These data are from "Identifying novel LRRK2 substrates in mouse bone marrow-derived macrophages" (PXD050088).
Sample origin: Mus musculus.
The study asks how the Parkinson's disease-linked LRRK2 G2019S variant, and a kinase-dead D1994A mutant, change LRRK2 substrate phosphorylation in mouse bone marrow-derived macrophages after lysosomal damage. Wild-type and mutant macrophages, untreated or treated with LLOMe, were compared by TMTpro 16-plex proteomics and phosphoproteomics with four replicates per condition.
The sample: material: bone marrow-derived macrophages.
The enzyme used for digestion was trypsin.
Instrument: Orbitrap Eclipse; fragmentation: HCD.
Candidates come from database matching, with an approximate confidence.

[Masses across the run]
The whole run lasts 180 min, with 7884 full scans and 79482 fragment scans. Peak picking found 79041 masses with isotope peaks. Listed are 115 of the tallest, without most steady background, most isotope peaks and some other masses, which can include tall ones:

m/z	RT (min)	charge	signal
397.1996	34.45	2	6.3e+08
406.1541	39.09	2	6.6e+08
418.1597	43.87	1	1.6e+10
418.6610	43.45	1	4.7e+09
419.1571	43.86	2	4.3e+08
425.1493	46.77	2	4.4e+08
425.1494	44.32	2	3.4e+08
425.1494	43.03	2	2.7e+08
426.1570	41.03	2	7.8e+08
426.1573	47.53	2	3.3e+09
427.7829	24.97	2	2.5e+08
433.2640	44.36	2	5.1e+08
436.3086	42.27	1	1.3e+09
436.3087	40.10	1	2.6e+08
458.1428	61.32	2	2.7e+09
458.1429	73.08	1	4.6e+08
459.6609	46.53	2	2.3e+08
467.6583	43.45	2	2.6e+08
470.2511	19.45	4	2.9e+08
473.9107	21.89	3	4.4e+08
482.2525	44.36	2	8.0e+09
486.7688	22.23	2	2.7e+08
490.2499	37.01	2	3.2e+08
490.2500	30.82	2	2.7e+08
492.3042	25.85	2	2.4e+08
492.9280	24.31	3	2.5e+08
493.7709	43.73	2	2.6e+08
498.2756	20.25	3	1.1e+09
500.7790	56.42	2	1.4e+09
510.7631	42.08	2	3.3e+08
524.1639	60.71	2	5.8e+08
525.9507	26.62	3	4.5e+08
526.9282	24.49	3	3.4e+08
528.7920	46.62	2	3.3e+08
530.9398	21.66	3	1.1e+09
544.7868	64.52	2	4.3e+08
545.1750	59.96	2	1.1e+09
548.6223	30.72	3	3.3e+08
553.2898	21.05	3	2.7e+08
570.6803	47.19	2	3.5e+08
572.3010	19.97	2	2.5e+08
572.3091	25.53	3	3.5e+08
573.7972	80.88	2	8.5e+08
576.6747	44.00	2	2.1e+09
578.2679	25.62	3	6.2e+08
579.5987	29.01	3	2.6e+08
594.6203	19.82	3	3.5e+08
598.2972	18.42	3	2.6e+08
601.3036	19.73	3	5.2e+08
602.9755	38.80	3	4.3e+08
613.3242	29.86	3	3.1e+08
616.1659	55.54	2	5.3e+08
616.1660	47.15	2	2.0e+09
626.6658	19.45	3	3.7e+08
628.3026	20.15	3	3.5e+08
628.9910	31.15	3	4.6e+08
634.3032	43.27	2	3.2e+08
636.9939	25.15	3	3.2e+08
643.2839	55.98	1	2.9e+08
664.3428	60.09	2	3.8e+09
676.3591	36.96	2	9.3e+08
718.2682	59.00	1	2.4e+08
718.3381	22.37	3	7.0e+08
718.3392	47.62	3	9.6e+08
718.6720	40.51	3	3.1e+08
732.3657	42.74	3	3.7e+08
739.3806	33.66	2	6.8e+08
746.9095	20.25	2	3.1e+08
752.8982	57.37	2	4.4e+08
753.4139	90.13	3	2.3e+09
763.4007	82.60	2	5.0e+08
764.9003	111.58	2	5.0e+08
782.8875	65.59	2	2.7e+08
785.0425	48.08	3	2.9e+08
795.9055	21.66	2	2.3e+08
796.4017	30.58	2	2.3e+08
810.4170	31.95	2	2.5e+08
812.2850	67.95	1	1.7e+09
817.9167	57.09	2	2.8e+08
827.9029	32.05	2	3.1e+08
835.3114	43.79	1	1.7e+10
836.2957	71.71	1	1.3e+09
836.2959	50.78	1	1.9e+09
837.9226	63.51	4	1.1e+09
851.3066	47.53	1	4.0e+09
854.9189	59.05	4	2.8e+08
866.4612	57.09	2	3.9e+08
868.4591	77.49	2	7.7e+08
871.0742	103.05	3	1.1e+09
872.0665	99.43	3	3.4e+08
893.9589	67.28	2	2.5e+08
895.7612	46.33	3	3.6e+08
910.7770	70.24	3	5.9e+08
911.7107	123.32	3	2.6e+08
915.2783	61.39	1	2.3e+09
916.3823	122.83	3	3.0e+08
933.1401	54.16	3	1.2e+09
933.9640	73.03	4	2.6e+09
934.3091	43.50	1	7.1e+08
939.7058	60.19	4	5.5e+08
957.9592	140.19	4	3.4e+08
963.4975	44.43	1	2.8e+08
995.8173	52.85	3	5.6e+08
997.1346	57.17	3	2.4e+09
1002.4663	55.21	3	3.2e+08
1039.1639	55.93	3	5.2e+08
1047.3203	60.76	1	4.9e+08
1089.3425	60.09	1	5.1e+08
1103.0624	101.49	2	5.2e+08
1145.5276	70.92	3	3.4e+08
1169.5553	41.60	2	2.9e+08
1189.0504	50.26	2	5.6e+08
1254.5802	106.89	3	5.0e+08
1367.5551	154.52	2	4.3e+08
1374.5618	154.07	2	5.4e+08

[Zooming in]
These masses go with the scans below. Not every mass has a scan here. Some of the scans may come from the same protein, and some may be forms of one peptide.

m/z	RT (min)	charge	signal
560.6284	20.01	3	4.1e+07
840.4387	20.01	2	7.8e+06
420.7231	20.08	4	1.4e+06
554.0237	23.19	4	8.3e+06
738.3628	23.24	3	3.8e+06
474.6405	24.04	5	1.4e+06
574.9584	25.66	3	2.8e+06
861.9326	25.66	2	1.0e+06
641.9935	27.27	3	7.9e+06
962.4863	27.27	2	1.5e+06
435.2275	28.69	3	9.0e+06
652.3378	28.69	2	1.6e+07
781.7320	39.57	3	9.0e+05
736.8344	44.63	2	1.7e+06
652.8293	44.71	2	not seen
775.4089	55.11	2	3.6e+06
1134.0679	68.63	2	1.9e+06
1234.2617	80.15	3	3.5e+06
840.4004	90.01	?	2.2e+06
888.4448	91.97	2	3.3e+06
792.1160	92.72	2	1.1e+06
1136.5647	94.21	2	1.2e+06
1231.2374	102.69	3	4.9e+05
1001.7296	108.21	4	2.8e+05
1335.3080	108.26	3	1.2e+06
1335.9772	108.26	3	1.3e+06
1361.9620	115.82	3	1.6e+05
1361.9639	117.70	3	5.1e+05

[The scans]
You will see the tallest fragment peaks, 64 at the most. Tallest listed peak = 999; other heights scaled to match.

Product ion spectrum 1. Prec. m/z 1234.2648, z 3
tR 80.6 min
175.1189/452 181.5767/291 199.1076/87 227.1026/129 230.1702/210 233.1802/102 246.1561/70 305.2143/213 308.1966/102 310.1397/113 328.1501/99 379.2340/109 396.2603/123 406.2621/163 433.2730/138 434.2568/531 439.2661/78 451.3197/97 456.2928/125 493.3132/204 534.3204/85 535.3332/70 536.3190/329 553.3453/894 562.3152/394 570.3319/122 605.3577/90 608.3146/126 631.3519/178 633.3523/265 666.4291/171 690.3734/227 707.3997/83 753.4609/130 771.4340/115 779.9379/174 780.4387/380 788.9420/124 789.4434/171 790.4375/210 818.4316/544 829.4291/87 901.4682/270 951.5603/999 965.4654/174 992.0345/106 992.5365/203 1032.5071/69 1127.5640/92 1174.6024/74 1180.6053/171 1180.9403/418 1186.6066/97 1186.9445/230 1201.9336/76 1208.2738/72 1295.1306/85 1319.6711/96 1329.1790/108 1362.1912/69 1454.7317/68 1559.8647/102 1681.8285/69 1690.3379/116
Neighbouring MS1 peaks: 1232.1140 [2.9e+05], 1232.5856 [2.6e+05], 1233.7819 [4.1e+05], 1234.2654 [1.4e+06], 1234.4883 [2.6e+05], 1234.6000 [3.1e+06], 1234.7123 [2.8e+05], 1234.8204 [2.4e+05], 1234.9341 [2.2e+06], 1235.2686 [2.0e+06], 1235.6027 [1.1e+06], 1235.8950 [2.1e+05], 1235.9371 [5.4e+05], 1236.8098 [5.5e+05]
Proposed sequence: [TMTpro]-EQAGQM[Oxidation]PETAAGEPTPEPPRTSS[Phospho]PTSLPPLAR
Reliability: 55%
Competing matches: [TMTpro]-EQAGQM[Oxidation]PETAAGEPT[Phospho]PEPPRTSSPTSLPPLAR 20%; [TMTpro]-EQAGQM[Oxidation]PETAAGEPTPEPPRTS[Phospho]SPTSLPPLAR 5%
The fragments leave the site open.
Peak assignments, assuming the first: 175.1189: y1 | 199.1076: int PT | 227.1026: int PE | 246.1561: y2 | 305.2143: cleaved tag | 308.1966: int LPP | 310.1397: int PET-H2O | 328.1501: int PET | 379.2340: int PPLA | 406.2621: a1 | 434.2568: b1 | 439.2661: y4-NH3 | 456.2928: y4 | 534.3204: a2 | 536.3190: y5-NH3 | 553.3453: y5 | 562.3152: b2 | 605.3577: a3 | 633.3523: b3 | 666.4291: y6 | 690.3734: b4 | 753.4609: y7 | 779.9379: y15-H3PO4(2+) | 790.4375: a5 | 818.4316: b5 | 901.4682: b6-CH4SO | 951.5603: y9 | 965.4654: b6 | 992.0345: y19-H3PO4(2+) | 992.5365: y19-H3PO4(2+)+i | 1032.5071: y19-NH3(2+) | 1127.5640: b8-CH4SO | 1319.6711: y26-H3PO4(2+)

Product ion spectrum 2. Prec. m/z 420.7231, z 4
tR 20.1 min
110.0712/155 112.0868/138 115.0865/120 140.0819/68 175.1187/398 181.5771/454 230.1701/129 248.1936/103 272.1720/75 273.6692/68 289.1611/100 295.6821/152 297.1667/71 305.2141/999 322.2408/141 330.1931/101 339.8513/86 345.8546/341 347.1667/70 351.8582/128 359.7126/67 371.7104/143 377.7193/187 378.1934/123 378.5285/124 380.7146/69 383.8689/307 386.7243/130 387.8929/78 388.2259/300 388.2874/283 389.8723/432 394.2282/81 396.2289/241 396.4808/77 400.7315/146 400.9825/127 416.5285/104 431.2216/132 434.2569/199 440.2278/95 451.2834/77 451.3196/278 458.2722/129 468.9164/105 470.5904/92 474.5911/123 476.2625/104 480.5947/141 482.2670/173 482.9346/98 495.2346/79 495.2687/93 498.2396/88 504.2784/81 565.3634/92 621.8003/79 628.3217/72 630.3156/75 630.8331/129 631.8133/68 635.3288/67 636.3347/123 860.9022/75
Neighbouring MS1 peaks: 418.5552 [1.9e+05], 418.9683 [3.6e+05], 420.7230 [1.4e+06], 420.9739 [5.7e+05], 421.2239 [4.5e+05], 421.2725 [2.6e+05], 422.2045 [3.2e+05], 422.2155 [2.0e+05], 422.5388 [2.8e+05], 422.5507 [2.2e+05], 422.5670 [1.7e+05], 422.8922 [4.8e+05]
Proposed sequence: [TMTpro]-ERS[Phospho]SDRNK[TMTpro]
Reliability: 75%
Competing matches: [TMTpro]-ERSS[Phospho]DRNK[TMTpro] 10%
The fragments leave the site open.
Peak assignments, assuming the first: 112.0868: Imm-R-NH3 | 295.6821: b2(2+) | 305.2141: cleaved tag | 330.1931: b3-H3PO4(2+) | 396.2289: precursor-H3PO4(4+) | 396.4808: precursor-H3PO4(4+)+i | 431.2216: b5-H3PO4(2+) | 434.2569: b1 | 451.3196: y1 | 565.3634: y2

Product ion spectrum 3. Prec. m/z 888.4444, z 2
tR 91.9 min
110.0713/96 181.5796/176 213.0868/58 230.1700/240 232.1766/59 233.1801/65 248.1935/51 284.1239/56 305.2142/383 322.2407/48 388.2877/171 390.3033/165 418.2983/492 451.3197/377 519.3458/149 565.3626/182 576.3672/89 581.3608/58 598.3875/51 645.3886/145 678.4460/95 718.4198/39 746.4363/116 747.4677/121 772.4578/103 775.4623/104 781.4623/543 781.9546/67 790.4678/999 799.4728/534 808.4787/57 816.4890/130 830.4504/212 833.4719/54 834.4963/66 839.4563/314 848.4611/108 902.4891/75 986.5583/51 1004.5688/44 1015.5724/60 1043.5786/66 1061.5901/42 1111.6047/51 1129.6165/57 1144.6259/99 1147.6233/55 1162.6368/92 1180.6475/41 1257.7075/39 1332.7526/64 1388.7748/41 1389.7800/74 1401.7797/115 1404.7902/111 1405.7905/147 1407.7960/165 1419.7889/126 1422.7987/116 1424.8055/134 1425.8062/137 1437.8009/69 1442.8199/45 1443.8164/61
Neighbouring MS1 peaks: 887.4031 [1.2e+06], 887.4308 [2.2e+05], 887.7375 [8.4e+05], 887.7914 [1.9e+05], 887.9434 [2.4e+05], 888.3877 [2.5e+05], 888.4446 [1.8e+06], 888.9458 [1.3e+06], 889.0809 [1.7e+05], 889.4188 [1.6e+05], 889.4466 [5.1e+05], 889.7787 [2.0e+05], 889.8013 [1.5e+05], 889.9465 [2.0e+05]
Proposed sequence: [TMTpro]-LTGS[Phospho]TSS[Phospho]LNK[TMTpro]
Reliability: 80%
Competing matches: [TMTpro]-LTGST[Phospho]SS[Phospho]LNK[TMTpro] 15%
The fragments leave the site open.
Peak assignments, assuming the first: 305.2142: cleaved tag | 390.3033: a1 | 418.2983: b1 | 451.3197: y1 | 519.3458: b2 | 565.3626: y2 | 576.3672: b3 | 645.3886: b4-H3PO4 | 678.4460: y3 | 746.4363: b5-H3PO4 | 747.4677: y4-H3PO4 | 833.4719: b6-H3PO4 | 834.4963: y5-H3PO4 | 839.4563: precursor-H3PO4(2+)

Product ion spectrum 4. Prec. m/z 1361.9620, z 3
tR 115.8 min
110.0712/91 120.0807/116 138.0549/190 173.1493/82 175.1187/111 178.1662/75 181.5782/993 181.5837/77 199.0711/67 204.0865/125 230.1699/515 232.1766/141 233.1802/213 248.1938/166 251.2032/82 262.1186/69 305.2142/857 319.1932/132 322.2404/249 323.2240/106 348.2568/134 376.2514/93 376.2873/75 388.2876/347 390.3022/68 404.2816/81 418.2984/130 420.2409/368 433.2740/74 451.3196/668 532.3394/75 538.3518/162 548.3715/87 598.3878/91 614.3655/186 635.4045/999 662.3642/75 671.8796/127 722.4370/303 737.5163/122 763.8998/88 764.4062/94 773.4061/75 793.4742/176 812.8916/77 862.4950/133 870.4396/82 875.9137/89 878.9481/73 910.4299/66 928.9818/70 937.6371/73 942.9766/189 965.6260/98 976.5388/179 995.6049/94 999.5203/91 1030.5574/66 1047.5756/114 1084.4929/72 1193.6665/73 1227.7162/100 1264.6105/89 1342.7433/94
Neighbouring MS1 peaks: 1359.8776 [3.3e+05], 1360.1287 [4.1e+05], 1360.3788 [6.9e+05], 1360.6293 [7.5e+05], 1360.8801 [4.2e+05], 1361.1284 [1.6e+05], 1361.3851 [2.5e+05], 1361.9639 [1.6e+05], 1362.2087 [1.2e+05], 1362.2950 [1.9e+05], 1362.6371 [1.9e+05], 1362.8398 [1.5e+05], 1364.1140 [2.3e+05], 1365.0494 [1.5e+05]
Proposed sequence: [TMTpro]-DIK[TMTpro]FDDS[Phospho]DTEQIAEEGDDNLANS[Phospho]ASPSK[TMTpro]
Reliability: 95%
Competing matches: n/a
Peak assignments: 120.0807: Imm-F | 305.2142: cleaved tag | 420.2409: b1 | 451.3196: y1 | 538.3518: y2 | 614.3655: b5(2+) | 635.4045: y3 | 671.8796: b6(2+) | 722.4370: y4 | 763.8998: b8-H3PO4(2+) | 764.4062: b8-H3PO4(2+)+i | 793.4742: y5 | 812.8916: b8(2+) | 862.4950: y6-H3PO4 | 878.9481: b10-H3PO4(2+) | 910.4299: y15-H3PO4(2+) | 937.6371: a3 | 942.9766: b11-H3PO4(2+) | 965.6260: b3 | 976.5388: y7-H3PO4 | 999.5203: b12-H3PO4(2+) | 1047.5756: y8-H3PO4 | 1227.7162: b5 | 1342.7433: b6

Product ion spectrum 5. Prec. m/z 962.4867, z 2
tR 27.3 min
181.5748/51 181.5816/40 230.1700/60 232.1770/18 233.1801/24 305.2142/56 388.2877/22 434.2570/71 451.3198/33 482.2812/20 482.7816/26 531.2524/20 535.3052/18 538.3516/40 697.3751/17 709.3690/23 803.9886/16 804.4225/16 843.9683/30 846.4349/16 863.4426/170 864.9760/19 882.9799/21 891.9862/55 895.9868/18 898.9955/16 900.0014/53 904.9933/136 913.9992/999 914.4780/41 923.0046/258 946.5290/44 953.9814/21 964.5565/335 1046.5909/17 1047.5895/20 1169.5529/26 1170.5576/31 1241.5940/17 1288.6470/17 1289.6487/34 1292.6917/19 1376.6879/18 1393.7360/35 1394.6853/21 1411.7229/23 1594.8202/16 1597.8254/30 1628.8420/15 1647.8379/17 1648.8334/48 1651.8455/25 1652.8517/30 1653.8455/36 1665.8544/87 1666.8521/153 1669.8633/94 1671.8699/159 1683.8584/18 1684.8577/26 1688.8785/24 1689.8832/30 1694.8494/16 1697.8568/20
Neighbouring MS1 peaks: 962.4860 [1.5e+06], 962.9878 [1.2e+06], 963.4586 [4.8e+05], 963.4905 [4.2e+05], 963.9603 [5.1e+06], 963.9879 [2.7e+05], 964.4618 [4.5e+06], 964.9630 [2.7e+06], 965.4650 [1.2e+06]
Proposed sequence: [TMTpro]-ETSSAT[Phospho]PGRDSK[TMTpro]
Reliability: 85%
Competing matches: n/a
Peak assignments: 305.2142: cleaved tag | 434.2570: b1 | 451.3198: y1 | 482.2812: y6(2+) | 535.3052: b2 | 538.3516: y2 | 709.3690: b4 | 863.4426: b6-H3PO4 | 946.5290: y6-NH3 | 953.9814: precursor-NH3(2+) | 1046.5909: y7-H3PO4 | 1047.5895: y7-H3PO4+i | 1288.6470: b10-H3PO4

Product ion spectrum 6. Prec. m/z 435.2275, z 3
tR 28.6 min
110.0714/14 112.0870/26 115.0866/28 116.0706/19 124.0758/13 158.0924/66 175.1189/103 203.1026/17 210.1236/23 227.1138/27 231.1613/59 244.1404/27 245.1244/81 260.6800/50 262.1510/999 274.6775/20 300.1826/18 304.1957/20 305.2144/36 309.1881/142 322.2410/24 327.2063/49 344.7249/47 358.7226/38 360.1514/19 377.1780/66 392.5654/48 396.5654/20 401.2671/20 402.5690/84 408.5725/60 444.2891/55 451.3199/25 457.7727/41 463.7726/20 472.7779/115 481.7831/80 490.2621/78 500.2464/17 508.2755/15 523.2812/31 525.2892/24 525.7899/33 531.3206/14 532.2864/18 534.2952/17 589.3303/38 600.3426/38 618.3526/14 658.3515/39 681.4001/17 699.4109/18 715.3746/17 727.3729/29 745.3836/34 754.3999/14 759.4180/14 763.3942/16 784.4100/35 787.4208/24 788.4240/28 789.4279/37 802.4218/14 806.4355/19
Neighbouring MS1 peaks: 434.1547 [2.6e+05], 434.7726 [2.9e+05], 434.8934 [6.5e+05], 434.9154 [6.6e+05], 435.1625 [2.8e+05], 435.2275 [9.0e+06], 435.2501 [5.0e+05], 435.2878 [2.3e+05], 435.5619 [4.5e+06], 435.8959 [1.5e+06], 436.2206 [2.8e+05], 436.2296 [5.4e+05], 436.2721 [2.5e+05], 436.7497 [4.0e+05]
Proposed sequence: [TMTpro]-RSS[Phospho]VLDSR
Reliability: 98%
Competing matches: n/a
Peak assignments: 112.0870: Imm-R-NH3 | 158.0924: y1-NH3 | 175.1189: y1 | 231.1613: b1(2+) | 244.1404: y2-H2O | 245.1244: y2-NH3 | 262.1510: y2 | 274.6775: b2(2+) | 305.2144: cleaved tag | 309.1881: b3-H3PO4(2+) | 358.7226: b4-H3PO4(2+) | 360.1514: y3-NH3 | 377.1780: y3 | 402.5690: precursor-H3PO4(3+) | 472.7779: b6-H3PO4(2+) | 490.2621: y4 | 531.3206: b2-NH3 | 589.3303: y5 | 658.3515: y6-H3PO4 | 745.3836: y7-H3PO4

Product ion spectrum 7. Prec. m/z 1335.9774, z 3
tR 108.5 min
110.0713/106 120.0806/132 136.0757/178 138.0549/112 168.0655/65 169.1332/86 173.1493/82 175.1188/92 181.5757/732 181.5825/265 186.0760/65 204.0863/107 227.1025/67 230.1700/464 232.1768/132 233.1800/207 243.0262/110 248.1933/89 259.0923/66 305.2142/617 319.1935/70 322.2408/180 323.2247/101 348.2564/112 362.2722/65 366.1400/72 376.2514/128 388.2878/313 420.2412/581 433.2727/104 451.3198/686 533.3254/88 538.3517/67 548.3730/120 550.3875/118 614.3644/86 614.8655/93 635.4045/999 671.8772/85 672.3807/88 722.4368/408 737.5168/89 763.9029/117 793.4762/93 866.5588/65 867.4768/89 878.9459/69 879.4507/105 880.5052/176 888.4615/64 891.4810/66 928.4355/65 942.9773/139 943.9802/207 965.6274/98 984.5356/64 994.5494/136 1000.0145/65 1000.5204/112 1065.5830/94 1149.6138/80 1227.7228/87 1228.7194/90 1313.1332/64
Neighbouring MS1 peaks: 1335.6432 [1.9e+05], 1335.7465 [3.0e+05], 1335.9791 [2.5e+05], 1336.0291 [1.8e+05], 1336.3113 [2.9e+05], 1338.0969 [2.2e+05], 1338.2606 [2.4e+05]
Proposed sequence: [TMTpro]-DIK[TMTpro]FDDS[Phospho]DTEQIAEEGDDNLANSASPSK[TMTpro] at M+2
Reliability: 90%
Competing matches: [TMTpro]-DIK[TMTpro]FDDSDT[Phospho]EQIAEEGDDNLANSASPSK[TMTpro] at M+2 5%
The fragments leave the site open.
Peak assignments, assuming the first: 120.0806: Imm-F | 305.2142: cleaved tag | 420.2412: b1 | 451.3198: y1 | 533.3254: b2 | 538.3517: y2 | 614.3644: b5(2+) | 614.8655: b5(2+)+i | 635.4045: y3 | 671.8772: b6(2+) | 672.3807: b6(2+)+i | 722.4368: y4 | 763.9029: b8-H3PO4(2+) | 793.4762: y5 | 878.9459: b10-H3PO4(2+) | 879.4507: b10-H3PO4(2+)+i | 880.5052: y6 | 942.9773: b11-H3PO4(2+) | 965.6274: b3 | 994.5494: y7 | 1065.5830: y8 | 1227.7228: b5 | 1228.7194: b5+i

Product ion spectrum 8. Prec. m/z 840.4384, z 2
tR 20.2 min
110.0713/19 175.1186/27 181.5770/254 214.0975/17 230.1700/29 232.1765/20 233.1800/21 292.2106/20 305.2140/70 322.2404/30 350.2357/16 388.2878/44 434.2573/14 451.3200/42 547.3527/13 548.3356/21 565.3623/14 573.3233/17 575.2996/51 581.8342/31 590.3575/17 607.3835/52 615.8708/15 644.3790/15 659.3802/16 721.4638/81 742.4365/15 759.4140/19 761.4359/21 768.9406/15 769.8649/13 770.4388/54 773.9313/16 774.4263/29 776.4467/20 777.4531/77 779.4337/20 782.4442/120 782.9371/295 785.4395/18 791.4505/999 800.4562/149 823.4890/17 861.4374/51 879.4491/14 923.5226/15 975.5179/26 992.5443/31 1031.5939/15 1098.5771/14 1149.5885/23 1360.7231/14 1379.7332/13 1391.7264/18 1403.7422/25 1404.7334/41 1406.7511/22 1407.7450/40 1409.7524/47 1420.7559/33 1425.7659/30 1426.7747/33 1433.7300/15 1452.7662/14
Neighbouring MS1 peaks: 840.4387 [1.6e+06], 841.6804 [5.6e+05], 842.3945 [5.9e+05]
Proposed sequence: [TMTpro]-ERS[Phospho]SDRNK[TMTpro]
Reliability: 95%
Competing matches: n/a
Peak assignments: 305.2140: cleaved tag | 434.2573: b1 | 451.3200: y1 | 547.3527: y2-H2O | 548.3356: y2-NH3 | 565.3623: y2 | 590.3575: b2 | 659.3802: b3-H3PO4 | 721.4638: y3 | 791.4505: precursor-H3PO4(2+) | 861.4374: b5-H3PO4 | 923.5226: y5 | 992.5443: y6-H3PO4

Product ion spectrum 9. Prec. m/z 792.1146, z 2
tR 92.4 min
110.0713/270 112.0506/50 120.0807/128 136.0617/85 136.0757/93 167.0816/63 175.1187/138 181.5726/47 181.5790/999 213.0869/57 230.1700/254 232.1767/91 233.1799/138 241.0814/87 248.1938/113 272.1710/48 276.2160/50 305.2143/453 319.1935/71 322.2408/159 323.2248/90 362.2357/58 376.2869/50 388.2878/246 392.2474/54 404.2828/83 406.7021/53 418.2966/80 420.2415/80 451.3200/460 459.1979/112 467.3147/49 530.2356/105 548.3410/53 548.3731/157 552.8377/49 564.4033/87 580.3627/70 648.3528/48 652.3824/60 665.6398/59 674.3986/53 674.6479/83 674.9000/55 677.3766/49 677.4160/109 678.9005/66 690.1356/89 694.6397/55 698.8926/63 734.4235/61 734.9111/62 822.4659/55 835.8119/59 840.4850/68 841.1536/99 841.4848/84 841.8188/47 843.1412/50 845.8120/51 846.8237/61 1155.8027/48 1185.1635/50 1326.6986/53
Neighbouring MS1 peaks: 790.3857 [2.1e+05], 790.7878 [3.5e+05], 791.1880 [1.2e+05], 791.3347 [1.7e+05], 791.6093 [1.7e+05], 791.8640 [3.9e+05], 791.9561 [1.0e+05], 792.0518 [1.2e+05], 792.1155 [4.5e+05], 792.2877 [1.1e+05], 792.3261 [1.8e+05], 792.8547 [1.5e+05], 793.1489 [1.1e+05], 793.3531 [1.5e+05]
Proposed sequence: unassigned

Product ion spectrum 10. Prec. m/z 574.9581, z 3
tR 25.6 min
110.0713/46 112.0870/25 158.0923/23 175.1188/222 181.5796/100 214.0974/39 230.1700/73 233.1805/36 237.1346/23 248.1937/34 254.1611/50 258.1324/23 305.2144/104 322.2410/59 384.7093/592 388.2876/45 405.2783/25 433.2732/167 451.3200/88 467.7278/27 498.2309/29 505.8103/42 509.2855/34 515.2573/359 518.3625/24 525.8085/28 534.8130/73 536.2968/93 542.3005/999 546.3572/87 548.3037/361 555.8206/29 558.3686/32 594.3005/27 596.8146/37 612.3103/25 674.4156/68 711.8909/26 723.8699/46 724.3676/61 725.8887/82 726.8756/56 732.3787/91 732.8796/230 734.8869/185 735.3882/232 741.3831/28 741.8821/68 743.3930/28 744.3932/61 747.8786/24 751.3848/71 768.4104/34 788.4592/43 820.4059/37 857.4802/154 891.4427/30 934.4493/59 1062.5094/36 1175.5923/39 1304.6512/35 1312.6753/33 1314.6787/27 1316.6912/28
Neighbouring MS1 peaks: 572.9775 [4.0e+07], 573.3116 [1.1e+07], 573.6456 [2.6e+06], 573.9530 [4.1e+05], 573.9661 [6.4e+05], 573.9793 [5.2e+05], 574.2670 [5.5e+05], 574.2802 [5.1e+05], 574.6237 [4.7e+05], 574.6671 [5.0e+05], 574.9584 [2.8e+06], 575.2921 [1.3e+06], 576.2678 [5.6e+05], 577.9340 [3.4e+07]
Proposed sequence: [TMTpro]-QLQNS[Phospho]PRPGGER
Reliability: 99%
Competing matches: n/a
Peak assignments: 112.0870: Imm-R-NH3 | 158.0923: y1-NH3 | 175.1188: y1 | 254.1611: int PR | 258.1324: y5(2+) | 305.2144: cleaved tag | 384.7093: y7(2+) | 405.2783: a1 | 433.2732: b1 | 498.2309: y5-NH3 | 515.2573: y5 | 518.3625: a2 | 542.3005: precursor-H3PO4(3+) | 546.3572: b2 | 555.8206: b7-H3PO4(2+) | 594.3005: int PRPGGE | 596.8146: y11-H3PO4(2+) | 674.4156: b3 | 725.8887: b11-H3PO4(2+) | 751.3848: y7-NH3 | 768.4104: y7 | 788.4592: b4 | 857.4802: b5-H3PO4

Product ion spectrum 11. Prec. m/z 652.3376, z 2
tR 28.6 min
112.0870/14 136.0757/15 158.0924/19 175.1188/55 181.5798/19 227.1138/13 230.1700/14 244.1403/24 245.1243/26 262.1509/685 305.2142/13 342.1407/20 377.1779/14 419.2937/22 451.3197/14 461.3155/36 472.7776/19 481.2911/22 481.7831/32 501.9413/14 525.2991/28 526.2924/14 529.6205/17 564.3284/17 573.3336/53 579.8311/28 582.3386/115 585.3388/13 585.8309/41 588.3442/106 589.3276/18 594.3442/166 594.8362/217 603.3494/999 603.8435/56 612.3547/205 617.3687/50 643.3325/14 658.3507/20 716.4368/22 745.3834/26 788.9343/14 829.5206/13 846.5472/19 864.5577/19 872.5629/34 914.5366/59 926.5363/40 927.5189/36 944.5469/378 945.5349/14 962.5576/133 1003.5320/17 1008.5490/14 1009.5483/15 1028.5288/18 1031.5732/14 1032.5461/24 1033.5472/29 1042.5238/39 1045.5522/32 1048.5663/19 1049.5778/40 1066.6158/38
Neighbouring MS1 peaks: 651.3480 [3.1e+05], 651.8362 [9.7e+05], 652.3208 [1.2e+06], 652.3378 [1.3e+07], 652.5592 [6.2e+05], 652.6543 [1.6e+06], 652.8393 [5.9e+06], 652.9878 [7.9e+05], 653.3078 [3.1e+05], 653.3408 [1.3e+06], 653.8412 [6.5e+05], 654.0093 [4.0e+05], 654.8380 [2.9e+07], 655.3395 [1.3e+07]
Same neutral mass as scan 6, at another charge and at about the same time. The peaks in common include scan 6's y1, y2, y3 and y5.
Proposed sequence: [TMTpro]-RSS[Phospho]VLDSR
Reliability: 85%
Competing matches: [TMTpro]-RS[Phospho]SVLDSR 15%
The fragments leave the site open.
Peak assignments, assuming the first: 112.0870: Imm-R-NH3 | 158.0924: y1-NH3 | 175.1188: y1 | 244.1403: y2-H2O | 245.1243: y2-NH3 | 262.1509: y2 | 305.2142: cleaved tag | 377.1779: y3 | 461.3155: b1 | 472.7776: b6-H3PO4(2+) | 589.3276: y5 | 603.3494: precursor-H3PO4(2+) | 617.3687: b3-H3PO4 | 643.3325: precursor-H2O(2+) | 658.3507: y6-H3PO4 | 716.4368: b4-H3PO4 | 745.3834: y7-H3PO4 | 829.5206: b5-H3PO4 | 944.5469: b6-H3PO4 | 1031.5732: b7-H3PO4 | 1042.5238: b6

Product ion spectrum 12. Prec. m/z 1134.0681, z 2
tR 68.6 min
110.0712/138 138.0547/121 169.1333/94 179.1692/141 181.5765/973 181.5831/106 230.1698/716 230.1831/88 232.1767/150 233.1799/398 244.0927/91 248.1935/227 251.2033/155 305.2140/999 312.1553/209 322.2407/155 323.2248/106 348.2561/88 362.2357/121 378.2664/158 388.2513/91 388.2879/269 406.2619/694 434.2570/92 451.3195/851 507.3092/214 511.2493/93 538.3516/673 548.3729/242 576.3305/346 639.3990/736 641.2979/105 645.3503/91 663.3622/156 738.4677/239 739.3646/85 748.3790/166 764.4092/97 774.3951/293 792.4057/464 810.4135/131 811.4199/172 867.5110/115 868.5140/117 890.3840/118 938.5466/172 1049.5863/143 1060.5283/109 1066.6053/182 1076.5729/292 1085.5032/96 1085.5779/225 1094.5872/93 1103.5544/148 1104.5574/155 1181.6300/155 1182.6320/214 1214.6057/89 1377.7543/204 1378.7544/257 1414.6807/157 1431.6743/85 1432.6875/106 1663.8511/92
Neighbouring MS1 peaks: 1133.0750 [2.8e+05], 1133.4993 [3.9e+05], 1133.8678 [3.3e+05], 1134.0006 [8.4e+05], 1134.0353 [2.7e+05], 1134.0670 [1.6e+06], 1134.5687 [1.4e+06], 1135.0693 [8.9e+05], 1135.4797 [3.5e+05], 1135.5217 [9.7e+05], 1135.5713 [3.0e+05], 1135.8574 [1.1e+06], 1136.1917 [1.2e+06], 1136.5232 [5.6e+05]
Proposed sequence: [TMTpro]-TTS[Phospho]SEPVDQAEVTSK[TMTpro]
Reliability: 60%
Competing matches: [TMTpro]-TTSS[Phospho]EPVDQAEVTSK[TMTpro] 40%
The fragments leave the site open.
Peak assignments, assuming the first: 305.2140: cleaved tag | 312.1553: int PVD | 378.2664: a1 | 406.2619: b1 | 451.3195: y1 | 507.3092: b2 | 511.2493: int PVDQA | 538.3516: y2 | 576.3305: b3-H3PO4 | 639.3990: y3 | 663.3622: b4-H3PO4 | 738.4677: y4 | 792.4057: b5-H3PO4 | 867.5110: y5 | 868.5140: y5+i | 890.3840: b5 | 938.5466: y6 | 1049.5863: y7-NH3 | 1066.6053: y7 | 1103.5544: b8-H3PO4 | 1104.5574: b8-H3PO4+i | 1181.6300: y8 | 1182.6320: y8+i | 1377.7543: y10 | 1378.7544: y10+i

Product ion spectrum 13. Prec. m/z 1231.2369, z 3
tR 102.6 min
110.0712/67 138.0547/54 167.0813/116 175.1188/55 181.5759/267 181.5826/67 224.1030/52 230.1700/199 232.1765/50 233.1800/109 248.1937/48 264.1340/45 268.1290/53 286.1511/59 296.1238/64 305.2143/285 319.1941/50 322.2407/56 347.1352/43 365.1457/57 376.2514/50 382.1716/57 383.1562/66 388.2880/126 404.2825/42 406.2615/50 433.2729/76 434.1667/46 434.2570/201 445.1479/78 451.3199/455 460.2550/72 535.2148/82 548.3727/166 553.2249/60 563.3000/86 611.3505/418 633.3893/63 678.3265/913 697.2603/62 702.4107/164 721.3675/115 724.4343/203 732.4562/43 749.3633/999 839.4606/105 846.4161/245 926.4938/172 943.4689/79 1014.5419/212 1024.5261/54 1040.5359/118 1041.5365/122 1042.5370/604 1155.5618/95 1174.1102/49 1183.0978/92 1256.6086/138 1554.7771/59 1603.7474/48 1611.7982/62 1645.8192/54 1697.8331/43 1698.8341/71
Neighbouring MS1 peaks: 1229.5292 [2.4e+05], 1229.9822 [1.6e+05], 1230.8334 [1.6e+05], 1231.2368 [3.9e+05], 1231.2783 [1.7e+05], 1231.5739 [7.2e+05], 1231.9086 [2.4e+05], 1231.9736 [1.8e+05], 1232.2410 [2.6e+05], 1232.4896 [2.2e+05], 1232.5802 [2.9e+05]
Proposed sequence: [TMTpro]-EEDAPPVPS[Phospho]PTSC[Carbamidomethyl]TAASGPSLTDNSDIC[Carbamidomethyl]K[TMTpro]
Reliability: 80%
Competing matches: [TMTpro]-EEDAPPVPSPTS[Phospho]C[Carbamidomethyl]TAASGPSLTDNSDIC[Carbamidomethyl]K[TMTpro] 10%
The fragments leave the site open.
Peak assignments, assuming the first: 305.2143: cleaved tag | 406.2615: a1 | 434.2570: b1 | 451.3199: y1 | 563.3000: b2 | 611.3505: y2 | 678.3265: b3 | 721.3675: a4 | 724.4343: y3 | 749.3633: b4 | 839.4606: y4 | 846.4161: b5 | 926.4938: y5 | 943.4689: b6 | 1014.5419: a7 | 1024.5261: b7-H2O | 1040.5359: y6 | 1041.5365: y6+i | 1042.5370: b7 | 1155.5618: y7 | 1256.6086: y8 | 1697.8331: y13 | 1698.8341: y13+i

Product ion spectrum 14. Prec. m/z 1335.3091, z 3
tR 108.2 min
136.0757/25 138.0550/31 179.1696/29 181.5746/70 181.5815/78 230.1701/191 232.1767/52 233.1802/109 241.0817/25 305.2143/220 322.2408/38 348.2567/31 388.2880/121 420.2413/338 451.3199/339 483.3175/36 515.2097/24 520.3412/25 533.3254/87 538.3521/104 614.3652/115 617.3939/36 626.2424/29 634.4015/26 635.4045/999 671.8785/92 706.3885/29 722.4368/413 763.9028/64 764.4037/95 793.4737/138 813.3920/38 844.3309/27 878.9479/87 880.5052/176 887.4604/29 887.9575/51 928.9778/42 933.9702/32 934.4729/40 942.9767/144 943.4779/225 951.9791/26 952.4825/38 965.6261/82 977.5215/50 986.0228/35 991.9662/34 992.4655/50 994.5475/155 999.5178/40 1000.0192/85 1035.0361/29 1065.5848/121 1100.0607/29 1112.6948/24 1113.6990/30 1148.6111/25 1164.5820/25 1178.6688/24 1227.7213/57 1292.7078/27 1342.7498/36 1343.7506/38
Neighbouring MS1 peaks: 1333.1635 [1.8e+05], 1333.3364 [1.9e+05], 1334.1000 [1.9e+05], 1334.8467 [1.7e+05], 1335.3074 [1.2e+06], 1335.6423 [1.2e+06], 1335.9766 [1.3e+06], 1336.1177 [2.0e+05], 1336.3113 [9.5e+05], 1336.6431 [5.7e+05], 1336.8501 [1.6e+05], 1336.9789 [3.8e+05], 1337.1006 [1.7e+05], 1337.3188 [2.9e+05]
Against scan 4, the neutral mass is about 79.96 Da lighter. Shared peaks include that scan's b5(2+), b6, b6(2+), y1, y2, y3, y4 and y5.
Proposed sequence: [TMTpro]-DIK[TMTpro]FDDS[Phospho]DTEQIAEEGDDNLANSASPSK[TMTpro]
Reliability: 98%
Competing matches: n/a
Peak assignments: 305.2143: cleaved tag | 420.2413: b1 | 451.3199: y1 | 483.3175: b3(2+) | 520.3412: y2-H2O | 533.3254: b2 | 538.3521: y2 | 614.3652: b5(2+) | 617.3939: y3-H2O | 635.4045: y3 | 671.8785: b6(2+) | 706.3885: b7-H3PO4(2+) | 722.4368: y4 | 763.9028: b8-H3PO4(2+) | 764.4037: b8-H3PO4(2+)+i | 793.4737: y5 | 878.9479: b10-H3PO4(2+) | 880.5052: y6 | 942.9767: b11-H3PO4(2+) | 943.4779: b11-H3PO4(2+)+i | 965.6261: b3 | 977.5215: y7-NH3 | 991.9662: b11(2+) | 992.4655: b11(2+)+i | 994.5475: y7 | 999.5178: b12-H3PO4(2+) | 1000.0192: b12-H3PO4(2+)+i | 1035.0361: b13-H3PO4(2+) | 1065.5848: y8 | 1112.6948: b4 | 1113.6990: b4+i | 1178.6688: y9 | 1227.7213: b5 | 1292.7078: y10 | 1342.7498: b6 | 1343.7506: b6+i

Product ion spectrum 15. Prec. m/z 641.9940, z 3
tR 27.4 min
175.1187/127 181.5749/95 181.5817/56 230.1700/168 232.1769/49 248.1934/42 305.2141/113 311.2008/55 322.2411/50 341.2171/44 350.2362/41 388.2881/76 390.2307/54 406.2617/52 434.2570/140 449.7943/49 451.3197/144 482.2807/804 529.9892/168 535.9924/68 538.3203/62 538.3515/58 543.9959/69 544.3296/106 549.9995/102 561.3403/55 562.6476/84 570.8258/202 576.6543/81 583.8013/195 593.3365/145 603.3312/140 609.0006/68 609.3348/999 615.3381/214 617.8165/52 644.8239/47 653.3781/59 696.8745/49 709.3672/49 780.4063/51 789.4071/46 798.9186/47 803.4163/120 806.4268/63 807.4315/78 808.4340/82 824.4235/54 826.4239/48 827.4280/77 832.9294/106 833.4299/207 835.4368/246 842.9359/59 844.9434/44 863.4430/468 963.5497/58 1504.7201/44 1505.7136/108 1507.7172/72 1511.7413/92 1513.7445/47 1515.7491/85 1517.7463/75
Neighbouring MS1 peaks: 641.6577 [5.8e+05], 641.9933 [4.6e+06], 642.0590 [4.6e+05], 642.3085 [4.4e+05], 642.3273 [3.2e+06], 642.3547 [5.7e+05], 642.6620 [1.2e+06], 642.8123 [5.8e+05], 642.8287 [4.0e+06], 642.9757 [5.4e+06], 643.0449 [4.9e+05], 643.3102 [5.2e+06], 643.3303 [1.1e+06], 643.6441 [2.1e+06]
The same neutral mass as scan 5, at another charge and at about the same time. Shared peaks include scan 5's b1, b4, y1, y2 and y6(2+).
Proposed sequence: [TMTpro]-ETSSAT[Phospho]PGRDSK[TMTpro]
Reliability: 98%
Competing matches: n/a
Peak assignments: 305.2141: cleaved tag | 406.2617: a1 | 434.2570: b1 | 451.3197: y1 | 482.2807: y6(2+) | 538.3515: y2 | 609.3348: precursor-H3PO4(3+) | 644.8239: b10-H3PO4(2+) | 653.3781: y3 | 696.8745: y11-H3PO4(2+) | 709.3672: b4 | 780.4063: b5 | 863.4430: b6-H3PO4 | 963.5497: y6

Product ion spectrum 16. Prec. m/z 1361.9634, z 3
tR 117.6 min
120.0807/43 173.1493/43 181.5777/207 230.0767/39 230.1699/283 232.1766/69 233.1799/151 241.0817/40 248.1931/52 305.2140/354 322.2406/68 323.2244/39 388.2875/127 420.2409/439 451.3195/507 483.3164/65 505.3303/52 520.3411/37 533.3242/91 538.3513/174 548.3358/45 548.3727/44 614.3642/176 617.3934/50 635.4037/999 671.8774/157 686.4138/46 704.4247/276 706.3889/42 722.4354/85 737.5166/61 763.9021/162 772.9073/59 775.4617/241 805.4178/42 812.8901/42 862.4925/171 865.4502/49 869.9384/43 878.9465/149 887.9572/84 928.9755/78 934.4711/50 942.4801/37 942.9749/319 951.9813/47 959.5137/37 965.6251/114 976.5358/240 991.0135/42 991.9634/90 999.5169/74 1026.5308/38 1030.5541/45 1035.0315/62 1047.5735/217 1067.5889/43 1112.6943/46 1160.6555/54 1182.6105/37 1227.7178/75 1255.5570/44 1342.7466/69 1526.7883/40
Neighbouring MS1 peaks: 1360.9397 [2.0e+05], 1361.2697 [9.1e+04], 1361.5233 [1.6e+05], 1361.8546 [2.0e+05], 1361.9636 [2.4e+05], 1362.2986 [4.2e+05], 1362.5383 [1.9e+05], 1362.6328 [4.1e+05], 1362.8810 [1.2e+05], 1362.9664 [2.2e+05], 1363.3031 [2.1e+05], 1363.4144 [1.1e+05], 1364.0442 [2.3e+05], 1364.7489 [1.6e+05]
The same precursor as scan 4, but 2 min later. A modification may sit on another residue here, which would move the fragments between the two sites. The peaks in common include that scan's b5, b5(2+), b6, b6(2+), b8(2+), y1, y2 and y3.
Proposed sequence: [TMTpro]-DIK[TMTpro]FDDS[Phospho]DTEQIAEEGDDNLANSAS[Phospho]PSK[TMTpro]
Reliability: 90%
Competing matches: [TMTpro]-DIK[TMTpro]FDDS[Phospho]DTEQIAEEGDDNLANS[Phospho]ASPSK[TMTpro] 5%
The fragments leave the site open.
Peak assignments, assuming the first: 120.0807: Imm-F | 230.0767: int DN | 305.2140: cleaved tag | 420.2409: b1 | 451.3195: y1 | 483.3164: b3(2+) | 505.3303: a2 | 520.3411: y2-H2O | 533.3242: b2 | 538.3513: y2 | 548.3358: b4-NH3(2+) | 614.3642: b5(2+) | 617.3934: y3-H2O | 635.4037: y3 | 671.8774: b6(2+) | 704.4247: y4-H3PO4 | 706.3889: b7-H3PO4(2+) | 763.9021: b8-H3PO4(2+) | 775.4617: y5-H3PO4 | 812.8901: b8(2+) | 862.4925: y6-H3PO4 | 878.9465: b10-H3PO4(2+) | 942.9749: b11-H3PO4(2+) | 965.6251: b3 | 976.5358: y7-H3PO4 | 991.9634: b11(2+) | 999.5169: b12-H3PO4(2+) | 1035.0315: b13-H3PO4(2+) | 1047.5735: y8-H3PO4 | 1112.6943: b4 | 1160.6555: y9-H3PO4 | 1227.7178: b5 | 1342.7466: b6 | 1526.7883: b8-H3PO4

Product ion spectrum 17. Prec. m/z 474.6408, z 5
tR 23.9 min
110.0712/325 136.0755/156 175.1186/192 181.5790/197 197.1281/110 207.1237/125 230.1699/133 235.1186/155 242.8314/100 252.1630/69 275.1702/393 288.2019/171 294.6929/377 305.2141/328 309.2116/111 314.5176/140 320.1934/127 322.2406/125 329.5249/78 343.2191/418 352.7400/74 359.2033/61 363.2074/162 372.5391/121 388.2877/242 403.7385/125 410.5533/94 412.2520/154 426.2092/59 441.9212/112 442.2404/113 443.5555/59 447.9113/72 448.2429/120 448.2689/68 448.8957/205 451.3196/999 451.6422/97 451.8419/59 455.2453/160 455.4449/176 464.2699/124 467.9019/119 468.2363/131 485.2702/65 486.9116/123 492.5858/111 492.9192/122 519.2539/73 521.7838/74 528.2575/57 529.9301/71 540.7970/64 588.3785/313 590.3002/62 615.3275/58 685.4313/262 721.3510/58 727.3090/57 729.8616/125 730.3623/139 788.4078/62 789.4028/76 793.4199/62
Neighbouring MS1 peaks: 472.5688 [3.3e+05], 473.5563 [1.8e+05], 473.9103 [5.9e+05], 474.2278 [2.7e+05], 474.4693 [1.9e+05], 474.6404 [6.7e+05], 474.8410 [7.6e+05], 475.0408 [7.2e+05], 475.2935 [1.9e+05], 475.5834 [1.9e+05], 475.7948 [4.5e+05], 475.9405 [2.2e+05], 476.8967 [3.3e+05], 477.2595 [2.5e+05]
Proposed sequence: [TMTpro]-RRHS[Phospho]YENDGGQPHK[TMTpro]
Reliability: 99%
Competing matches: n/a
Peak assignments: 110.0712: Imm-H | 136.0755: Imm-Y | 252.1630: b3(3+) | 294.6929: y2(2+) | 305.2141: cleaved tag | 309.2116: b2(2+) | 343.2191: y3(2+) | 412.2520: b4-H3PO4(2+) | 451.3196: y1 | 464.2699: y6(2+) | 521.7838: y7(2+) | 588.3785: y2 | 615.3275: b7-H3PO4(2+) | 685.4313: y3 | 729.8616: b10-H3PO4(2+) | 730.3623: b10-H3PO4(2+)+i

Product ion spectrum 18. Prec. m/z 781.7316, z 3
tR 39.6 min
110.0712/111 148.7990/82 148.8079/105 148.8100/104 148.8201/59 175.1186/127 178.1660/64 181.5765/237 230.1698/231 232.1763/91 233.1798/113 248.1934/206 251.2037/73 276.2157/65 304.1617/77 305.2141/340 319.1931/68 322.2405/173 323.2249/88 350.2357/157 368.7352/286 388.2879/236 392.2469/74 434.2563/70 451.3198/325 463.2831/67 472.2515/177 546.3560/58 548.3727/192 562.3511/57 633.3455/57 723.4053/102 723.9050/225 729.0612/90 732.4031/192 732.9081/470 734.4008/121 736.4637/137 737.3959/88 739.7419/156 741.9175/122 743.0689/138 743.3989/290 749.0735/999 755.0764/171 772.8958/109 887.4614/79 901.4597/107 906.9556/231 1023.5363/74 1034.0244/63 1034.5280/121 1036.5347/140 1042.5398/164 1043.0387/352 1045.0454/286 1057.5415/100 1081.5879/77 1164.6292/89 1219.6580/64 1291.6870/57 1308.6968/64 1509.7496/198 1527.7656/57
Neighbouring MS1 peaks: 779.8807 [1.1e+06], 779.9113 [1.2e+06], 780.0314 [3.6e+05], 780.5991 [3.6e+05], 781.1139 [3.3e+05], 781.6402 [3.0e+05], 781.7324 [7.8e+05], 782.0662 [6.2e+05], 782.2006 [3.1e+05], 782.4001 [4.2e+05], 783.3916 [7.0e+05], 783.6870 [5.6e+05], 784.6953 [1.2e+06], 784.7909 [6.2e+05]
Proposed sequence: [TMTpro]-NYIRT[Phospho]ETTEDERK[TMTpro]
Reliability: 50%
Competing matches: [TMTpro]-NYIRTETT[Phospho]EDERK[TMTpro] 20%; [TMTpro]-NYIRTET[Phospho]TEDERK[TMTpro] 20%
The fragments leave the site open.
Peak assignments, assuming the first: 305.2141: cleaved tag | 368.7352: y3(2+) | 451.3198: y1 | 633.3455: b8-H3PO4(2+) | 736.4637: y3 | 749.0735: precursor-H3PO4(3+) | 1081.5879: y6 | 1164.6292: b7-H3PO4 | 1509.7496: b10-H3PO4

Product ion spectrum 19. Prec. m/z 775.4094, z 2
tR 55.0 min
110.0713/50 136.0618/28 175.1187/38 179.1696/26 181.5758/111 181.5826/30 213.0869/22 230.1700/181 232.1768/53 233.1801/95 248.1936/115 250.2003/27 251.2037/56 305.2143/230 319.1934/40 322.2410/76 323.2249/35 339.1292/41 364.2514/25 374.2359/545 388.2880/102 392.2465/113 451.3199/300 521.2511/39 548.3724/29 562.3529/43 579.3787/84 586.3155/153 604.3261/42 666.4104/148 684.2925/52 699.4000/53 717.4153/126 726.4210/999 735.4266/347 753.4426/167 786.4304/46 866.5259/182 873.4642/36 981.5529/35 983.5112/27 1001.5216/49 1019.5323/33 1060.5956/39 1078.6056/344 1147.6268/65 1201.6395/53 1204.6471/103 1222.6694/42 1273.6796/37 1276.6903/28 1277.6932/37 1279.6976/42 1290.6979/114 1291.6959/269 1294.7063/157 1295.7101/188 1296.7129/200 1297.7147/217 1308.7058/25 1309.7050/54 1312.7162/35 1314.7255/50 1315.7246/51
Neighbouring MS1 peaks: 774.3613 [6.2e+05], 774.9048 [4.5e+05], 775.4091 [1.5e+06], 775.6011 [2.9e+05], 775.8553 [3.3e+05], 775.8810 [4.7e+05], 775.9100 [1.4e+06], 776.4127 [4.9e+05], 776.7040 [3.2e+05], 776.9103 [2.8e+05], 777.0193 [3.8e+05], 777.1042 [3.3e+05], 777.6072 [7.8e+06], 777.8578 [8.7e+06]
Proposed sequence: [TMTpro]-S[Phospho]PDLSSQK[TMTpro]
Reliability: 99%
Competing matches: n/a
Peak assignments: 213.0869: int PD | 305.2143: cleaved tag | 451.3199: y1 | 562.3529: y2-NH3 | 579.3787: y2 | 586.3155: b3-H3PO4 | 666.4104: y3 | 684.2925: b3 | 699.4000: b4-H3PO4 | 726.4210: precursor-H3PO4(2+) | 735.4266: y4-H2O | 753.4426: y4 | 786.4304: b5-H3PO4 | 866.5259: y5 | 873.4642: b6-H3PO4 | 981.5529: y6 | 1001.5216: b7-H3PO4 | 1060.5956: y7-H2O | 1078.6056: y7

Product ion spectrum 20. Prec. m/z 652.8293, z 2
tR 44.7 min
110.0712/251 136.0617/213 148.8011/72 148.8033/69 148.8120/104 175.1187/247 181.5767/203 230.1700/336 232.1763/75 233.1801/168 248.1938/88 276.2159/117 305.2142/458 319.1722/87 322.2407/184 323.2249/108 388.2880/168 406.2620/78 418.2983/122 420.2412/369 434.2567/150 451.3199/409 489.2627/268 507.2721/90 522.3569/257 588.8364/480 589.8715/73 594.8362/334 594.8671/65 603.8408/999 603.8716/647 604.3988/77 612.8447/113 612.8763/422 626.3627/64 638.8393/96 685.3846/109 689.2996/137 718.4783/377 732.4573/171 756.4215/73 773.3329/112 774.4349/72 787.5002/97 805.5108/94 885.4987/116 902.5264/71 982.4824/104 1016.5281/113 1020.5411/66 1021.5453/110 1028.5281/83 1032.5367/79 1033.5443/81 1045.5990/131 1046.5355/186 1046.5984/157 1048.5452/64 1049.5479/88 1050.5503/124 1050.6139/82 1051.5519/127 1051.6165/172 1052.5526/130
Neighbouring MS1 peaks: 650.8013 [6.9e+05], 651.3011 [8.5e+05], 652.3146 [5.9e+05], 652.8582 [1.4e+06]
Proposed sequence: [TMTpro]-LSVQSS[Phospho]GSR
Reliability: 55%
Competing matches: [TMTpro]-LSVQS[Phospho]SGSR 35%
The fragments leave the site open.
Peak assignments, assuming the first: 175.1187: y1 | 305.2142: cleaved tag | 319.1722: y3 | 418.2983: b1 | 603.8408: precursor-H3PO4(2+) | 604.3988: b3 | 732.4573: b4

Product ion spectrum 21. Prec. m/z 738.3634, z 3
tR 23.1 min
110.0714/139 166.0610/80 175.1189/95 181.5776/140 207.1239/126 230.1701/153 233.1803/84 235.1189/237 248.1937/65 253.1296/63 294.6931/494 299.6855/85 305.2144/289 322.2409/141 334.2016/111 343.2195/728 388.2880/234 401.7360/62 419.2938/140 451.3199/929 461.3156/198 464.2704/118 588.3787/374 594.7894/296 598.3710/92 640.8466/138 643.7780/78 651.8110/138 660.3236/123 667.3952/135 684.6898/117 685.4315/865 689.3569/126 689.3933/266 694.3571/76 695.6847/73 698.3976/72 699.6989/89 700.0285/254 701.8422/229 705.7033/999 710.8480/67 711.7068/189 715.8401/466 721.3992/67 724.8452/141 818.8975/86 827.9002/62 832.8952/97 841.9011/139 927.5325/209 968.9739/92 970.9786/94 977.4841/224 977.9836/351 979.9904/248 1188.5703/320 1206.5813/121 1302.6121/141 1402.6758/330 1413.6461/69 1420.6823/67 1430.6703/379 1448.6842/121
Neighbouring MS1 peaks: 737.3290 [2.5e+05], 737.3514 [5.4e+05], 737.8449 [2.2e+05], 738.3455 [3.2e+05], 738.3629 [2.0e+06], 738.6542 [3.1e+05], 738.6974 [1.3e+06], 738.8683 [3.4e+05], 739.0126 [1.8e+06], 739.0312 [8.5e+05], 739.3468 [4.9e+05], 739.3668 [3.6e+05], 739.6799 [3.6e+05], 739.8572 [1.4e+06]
Relative to scan 17, this peptide measures about 156.10 Da lighter. Recurring here: that scan's y1, y2, y2(2+), y3, y3(2+) and y6(2+).
Proposed sequence: [TMTpro]-RHS[Phospho]YENDGGQPHK[TMTpro]
Reliability: 99%
Competing matches: n/a
Peak assignments: 110.0714: Imm-H | 207.1239: int PH-CO | 235.1189: int PH | 294.6931: y2(2+) | 305.2144: cleaved tag | 334.2016: b3-H3PO4(2+) | 343.2195: y3(2+) | 451.3199: y1 | 461.3156: b1 | 464.2704: y6(2+) | 588.3787: y2 | 594.7894: b7-H3PO4(2+) | 598.3710: b2 | 643.7780: b7(2+) | 651.8110: b9-H3PO4(2+) | 667.3952: b3-H3PO4 | 685.4315: y3 | 705.7033: precursor-H3PO4(3+) | 715.8401: b10-H3PO4(2+) | 827.9002: y12-H3PO4(2+) | 832.8952: b12-H3PO4(2+) | 927.5325: y6 | 1188.5703: b7-H3PO4 | 1302.6121: b9-H3PO4 | 1430.6703: b10-H3PO4

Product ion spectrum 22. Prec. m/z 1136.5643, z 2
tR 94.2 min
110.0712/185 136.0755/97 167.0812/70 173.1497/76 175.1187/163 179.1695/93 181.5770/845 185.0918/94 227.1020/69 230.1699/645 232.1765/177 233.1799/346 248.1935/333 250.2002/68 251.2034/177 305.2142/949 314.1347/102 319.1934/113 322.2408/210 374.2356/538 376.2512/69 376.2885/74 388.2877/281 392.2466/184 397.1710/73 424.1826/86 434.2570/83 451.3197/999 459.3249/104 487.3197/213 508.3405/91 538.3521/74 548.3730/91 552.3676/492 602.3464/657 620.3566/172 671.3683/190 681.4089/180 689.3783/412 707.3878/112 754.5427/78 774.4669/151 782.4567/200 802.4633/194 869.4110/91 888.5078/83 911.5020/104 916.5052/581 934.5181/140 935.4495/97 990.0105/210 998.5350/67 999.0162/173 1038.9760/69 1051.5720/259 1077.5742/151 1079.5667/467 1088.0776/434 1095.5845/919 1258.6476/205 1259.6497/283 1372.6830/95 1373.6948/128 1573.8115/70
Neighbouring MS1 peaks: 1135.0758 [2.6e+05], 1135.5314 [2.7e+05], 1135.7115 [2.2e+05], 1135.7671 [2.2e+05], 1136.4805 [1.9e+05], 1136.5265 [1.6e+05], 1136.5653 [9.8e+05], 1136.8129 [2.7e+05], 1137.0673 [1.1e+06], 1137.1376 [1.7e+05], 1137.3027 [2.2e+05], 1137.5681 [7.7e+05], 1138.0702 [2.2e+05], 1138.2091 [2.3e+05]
Proposed sequence: [TMTpro]-SLDS[Phospho]INYPSETETK[TMTpro]
Reliability: 75%
Competing matches: [TMTpro]-S[Phospho]LDSINYPSETETK[TMTpro] 25%
The fragments leave the site open.
Peak assignments, assuming the first: 136.0755: Imm-Y | 167.0812: int PS-H2O | 185.0918: int PS | 305.2142: cleaved tag | 314.1347: int PSE | 392.2466: b1 | 451.3197: y1 | 487.3197: b2-H2O | 552.3676: y2 | 602.3464: b3-H2O | 620.3566: b3 | 681.4089: y3 | 689.3783: b4-H3PO4 | 782.4567: y4 | 802.4633: b5-H3PO4 | 911.5020: y5 | 916.5052: b6-H3PO4 | 998.5350: y6 | 1077.5742: y7-H2O | 1079.5667: b7-H3PO4 | 1095.5845: y7 | 1258.6476: y8 | 1259.6497: y8+i | 1372.6830: y9 | 1373.6948: y9+i

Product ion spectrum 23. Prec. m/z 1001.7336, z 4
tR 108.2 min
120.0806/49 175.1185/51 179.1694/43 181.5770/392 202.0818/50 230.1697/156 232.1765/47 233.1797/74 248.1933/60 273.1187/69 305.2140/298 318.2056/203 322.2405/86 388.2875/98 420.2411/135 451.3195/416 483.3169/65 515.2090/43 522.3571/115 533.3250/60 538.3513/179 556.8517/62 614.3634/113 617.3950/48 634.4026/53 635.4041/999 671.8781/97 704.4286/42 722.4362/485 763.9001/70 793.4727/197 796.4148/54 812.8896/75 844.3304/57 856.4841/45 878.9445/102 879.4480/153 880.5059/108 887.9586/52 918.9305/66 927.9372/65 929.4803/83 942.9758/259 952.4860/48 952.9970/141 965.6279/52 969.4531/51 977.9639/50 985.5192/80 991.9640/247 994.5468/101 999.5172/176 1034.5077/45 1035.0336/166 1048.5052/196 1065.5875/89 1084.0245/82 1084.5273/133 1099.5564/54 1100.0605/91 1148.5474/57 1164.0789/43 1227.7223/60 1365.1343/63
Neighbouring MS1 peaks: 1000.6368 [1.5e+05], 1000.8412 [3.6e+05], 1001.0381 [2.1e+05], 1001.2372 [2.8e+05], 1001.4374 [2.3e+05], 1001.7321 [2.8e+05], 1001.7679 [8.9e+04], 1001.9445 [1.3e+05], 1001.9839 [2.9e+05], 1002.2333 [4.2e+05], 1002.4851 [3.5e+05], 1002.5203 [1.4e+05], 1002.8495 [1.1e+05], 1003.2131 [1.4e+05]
Same neutral mass as scan 14, at another charge and at about the same time. Recurring here: that scan's y1, y2, y3, y4, y5, y6, y7 and y8.
Proposed sequence: [TMTpro]-DIK[TMTpro]FDDS[Phospho]DTEQIAEEGDDNLANSASPSK[TMTpro]
Reliability: 98%
Competing matches: n/a
Peak assignments: 120.0806: Imm-F | 202.0818: int NS | 273.1187: int ANS | 305.2140: cleaved tag | 318.2056: y3(2+) | 420.2411: b1 | 451.3195: y1 | 483.3169: b3(2+) | 533.3250: b2 | 538.3513: y2 | 556.8517: b4(2+) | 614.3634: b5(2+) | 617.3950: y3-H2O | 635.4041: y3 | 671.8781: b6(2+) | 704.4286: y4-H2O | 722.4362: y4 | 763.9001: b8-H3PO4(2+) | 793.4727: y5 | 812.8896: b8(2+) | 878.9445: b10-H3PO4(2+) | 879.4480: b10-H3PO4(2+)+i | 880.5059: y6 | 918.9305: b10-H2O(2+) | 927.9372: b10(2+) | 942.9758: b11-H3PO4(2+) | 965.6279: b3 | 991.9640: b11(2+) | 994.5468: y7 | 999.5172: b12-H3PO4(2+) | 1035.0336: b13-H3PO4(2+) | 1048.5052: b12(2+) | 1065.5875: y8 | 1084.0245: b13(2+) | 1084.5273: b13(2+)+i | 1099.5564: b14-H3PO4(2+) | 1100.0605: b14-H3PO4(2+)+i | 1148.5474: b14(2+) | 1164.0789: b15-H3PO4(2+) | 1227.7223: b5

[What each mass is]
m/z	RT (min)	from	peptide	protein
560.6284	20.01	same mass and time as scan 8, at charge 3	[TMTpro]-ERS[Phospho]SDRNK[TMTpro]	Rbm25
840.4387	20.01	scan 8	[TMTpro]-ERS[Phospho]SDRNK[TMTpro]	Rbm25
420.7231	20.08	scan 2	[TMTpro]-ERS[Phospho]SDRNK[TMTpro] (site uncertain)	Rbm25
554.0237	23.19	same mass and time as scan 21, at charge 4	[TMTpro]-RHS[Phospho]YENDGGQPHK[TMTpro]	Ncbp1
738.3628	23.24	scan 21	[TMTpro]-RHS[Phospho]YENDGGQPHK[TMTpro]	Ncbp1
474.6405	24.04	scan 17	[TMTpro]-RRHS[Phospho]YENDGGQPHK[TMTpro]	Ncbp1
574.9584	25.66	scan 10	[TMTpro]-QLQNS[Phospho]PRPGGER	Plekhg1
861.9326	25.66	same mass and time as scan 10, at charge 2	[TMTpro]-QLQNS[Phospho]PRPGGER	Plekhg1
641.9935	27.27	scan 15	[TMTpro]-ETSSAT[Phospho]PGRDSK[TMTpro]	Aff4
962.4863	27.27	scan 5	[TMTpro]-ETSSAT[Phospho]PGRDSK[TMTpro]	Aff4
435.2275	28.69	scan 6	[TMTpro]-RSS[Phospho]VLDSR	Pikfyve
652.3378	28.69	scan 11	[TMTpro]-RSS[Phospho]VLDSR (site uncertain)	Pikfyve
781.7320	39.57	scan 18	[TMTpro]-NYIRT[Phospho]ETTEDERK[TMTpro] (site uncertain)	Pikfyve
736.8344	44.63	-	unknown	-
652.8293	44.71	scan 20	[TMTpro]-LSVQSS[Phospho]GSR (site uncertain)	Exoc1
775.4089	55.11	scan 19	[TMTpro]-S[Phospho]PDLSSQK[TMTpro]	Pikfyve
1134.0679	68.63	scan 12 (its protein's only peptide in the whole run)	[TMTpro]-TTS[Phospho]SEPVDQAEVTSK[TMTpro] (site uncertain)	Wtap (rests on one peptide)
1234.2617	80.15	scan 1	[TMTpro]-EQAGQM[Oxidation]PETAAGEPTPEPPRTSS[Phospho]PTSLPPLAR (uncertain)	Eif4g3, if the peptide is right
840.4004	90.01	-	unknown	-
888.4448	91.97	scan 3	[TMTpro]-LTGS[Phospho]TSS[Phospho]LNK[TMTpro] (site uncertain)	Exoc1
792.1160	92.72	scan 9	unknown	-
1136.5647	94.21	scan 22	[TMTpro]-SLDS[Phospho]INYPSETETK[TMTpro] (site uncertain)	Plekhg1
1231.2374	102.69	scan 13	[TMTpro]-EEDAPPVPS[Phospho]PTSC[Carbamidomethyl]TAASGPSLTDNSDIC[Carbamidomethyl]K[TMTpro] (site uncertain)	Eif4g3
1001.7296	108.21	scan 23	[TMTpro]-DIK[TMTpro]FDDS[Phospho]DTEQIAEEGDDNLANSASPSK[TMTpro]	Pikfyve
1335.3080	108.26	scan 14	[TMTpro]-DIK[TMTpro]FDDS[Phospho]DTEQIAEEGDDNLANSASPSK[TMTpro]	Pikfyve
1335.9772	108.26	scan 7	[TMTpro]-DIK[TMTpro]FDDS[Phospho]DTEQIAEEGDDNLANSASPSK[TMTpro] at M+2 (site uncertain)	Pikfyve
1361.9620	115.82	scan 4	[TMTpro]-DIK[TMTpro]FDDS[Phospho]DTEQIAEEGDDNLANS[Phospho]ASPSK[TMTpro]	Pikfyve
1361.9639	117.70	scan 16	[TMTpro]-DIK[TMTpro]FDDS[Phospho]DTEQIAEEGDDNLANSAS[Phospho]PSK[TMTpro] (site uncertain)	Pikfyve

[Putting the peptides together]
- Scans 3 and 20: 2 peptides of Exocyst complex component 1 (Exoc1, Q8R3S6). These scans cover residues 467-485 of its 894 residues.
- Scans 4, 6, 7, 11, 14, 16, 18, 19 and 23: 4 peptides of 1-phosphatidylinositol 3-phosphate 5-kinase (Pikfyve, Q9Z1T6). These scans cover residues 103-110, 335-347, 469-496 and 1753-1760 of its 2097 residues.
- Scans 10 and 22: 2 peptides of Pleckstrin homology domain containing, family G (with RhoGef domain) member 1 (Plekhg1, A0A5F8MPP0). These scans cover residues 715-726 and 1278-1291 of its 1465 residues.
- Scans 17 and 21: 2 peptides of Nuclear cap-binding protein subunit 1 (Ncbp1, Q3UYV9). These scans cover residues 4-17 of its 790 residues.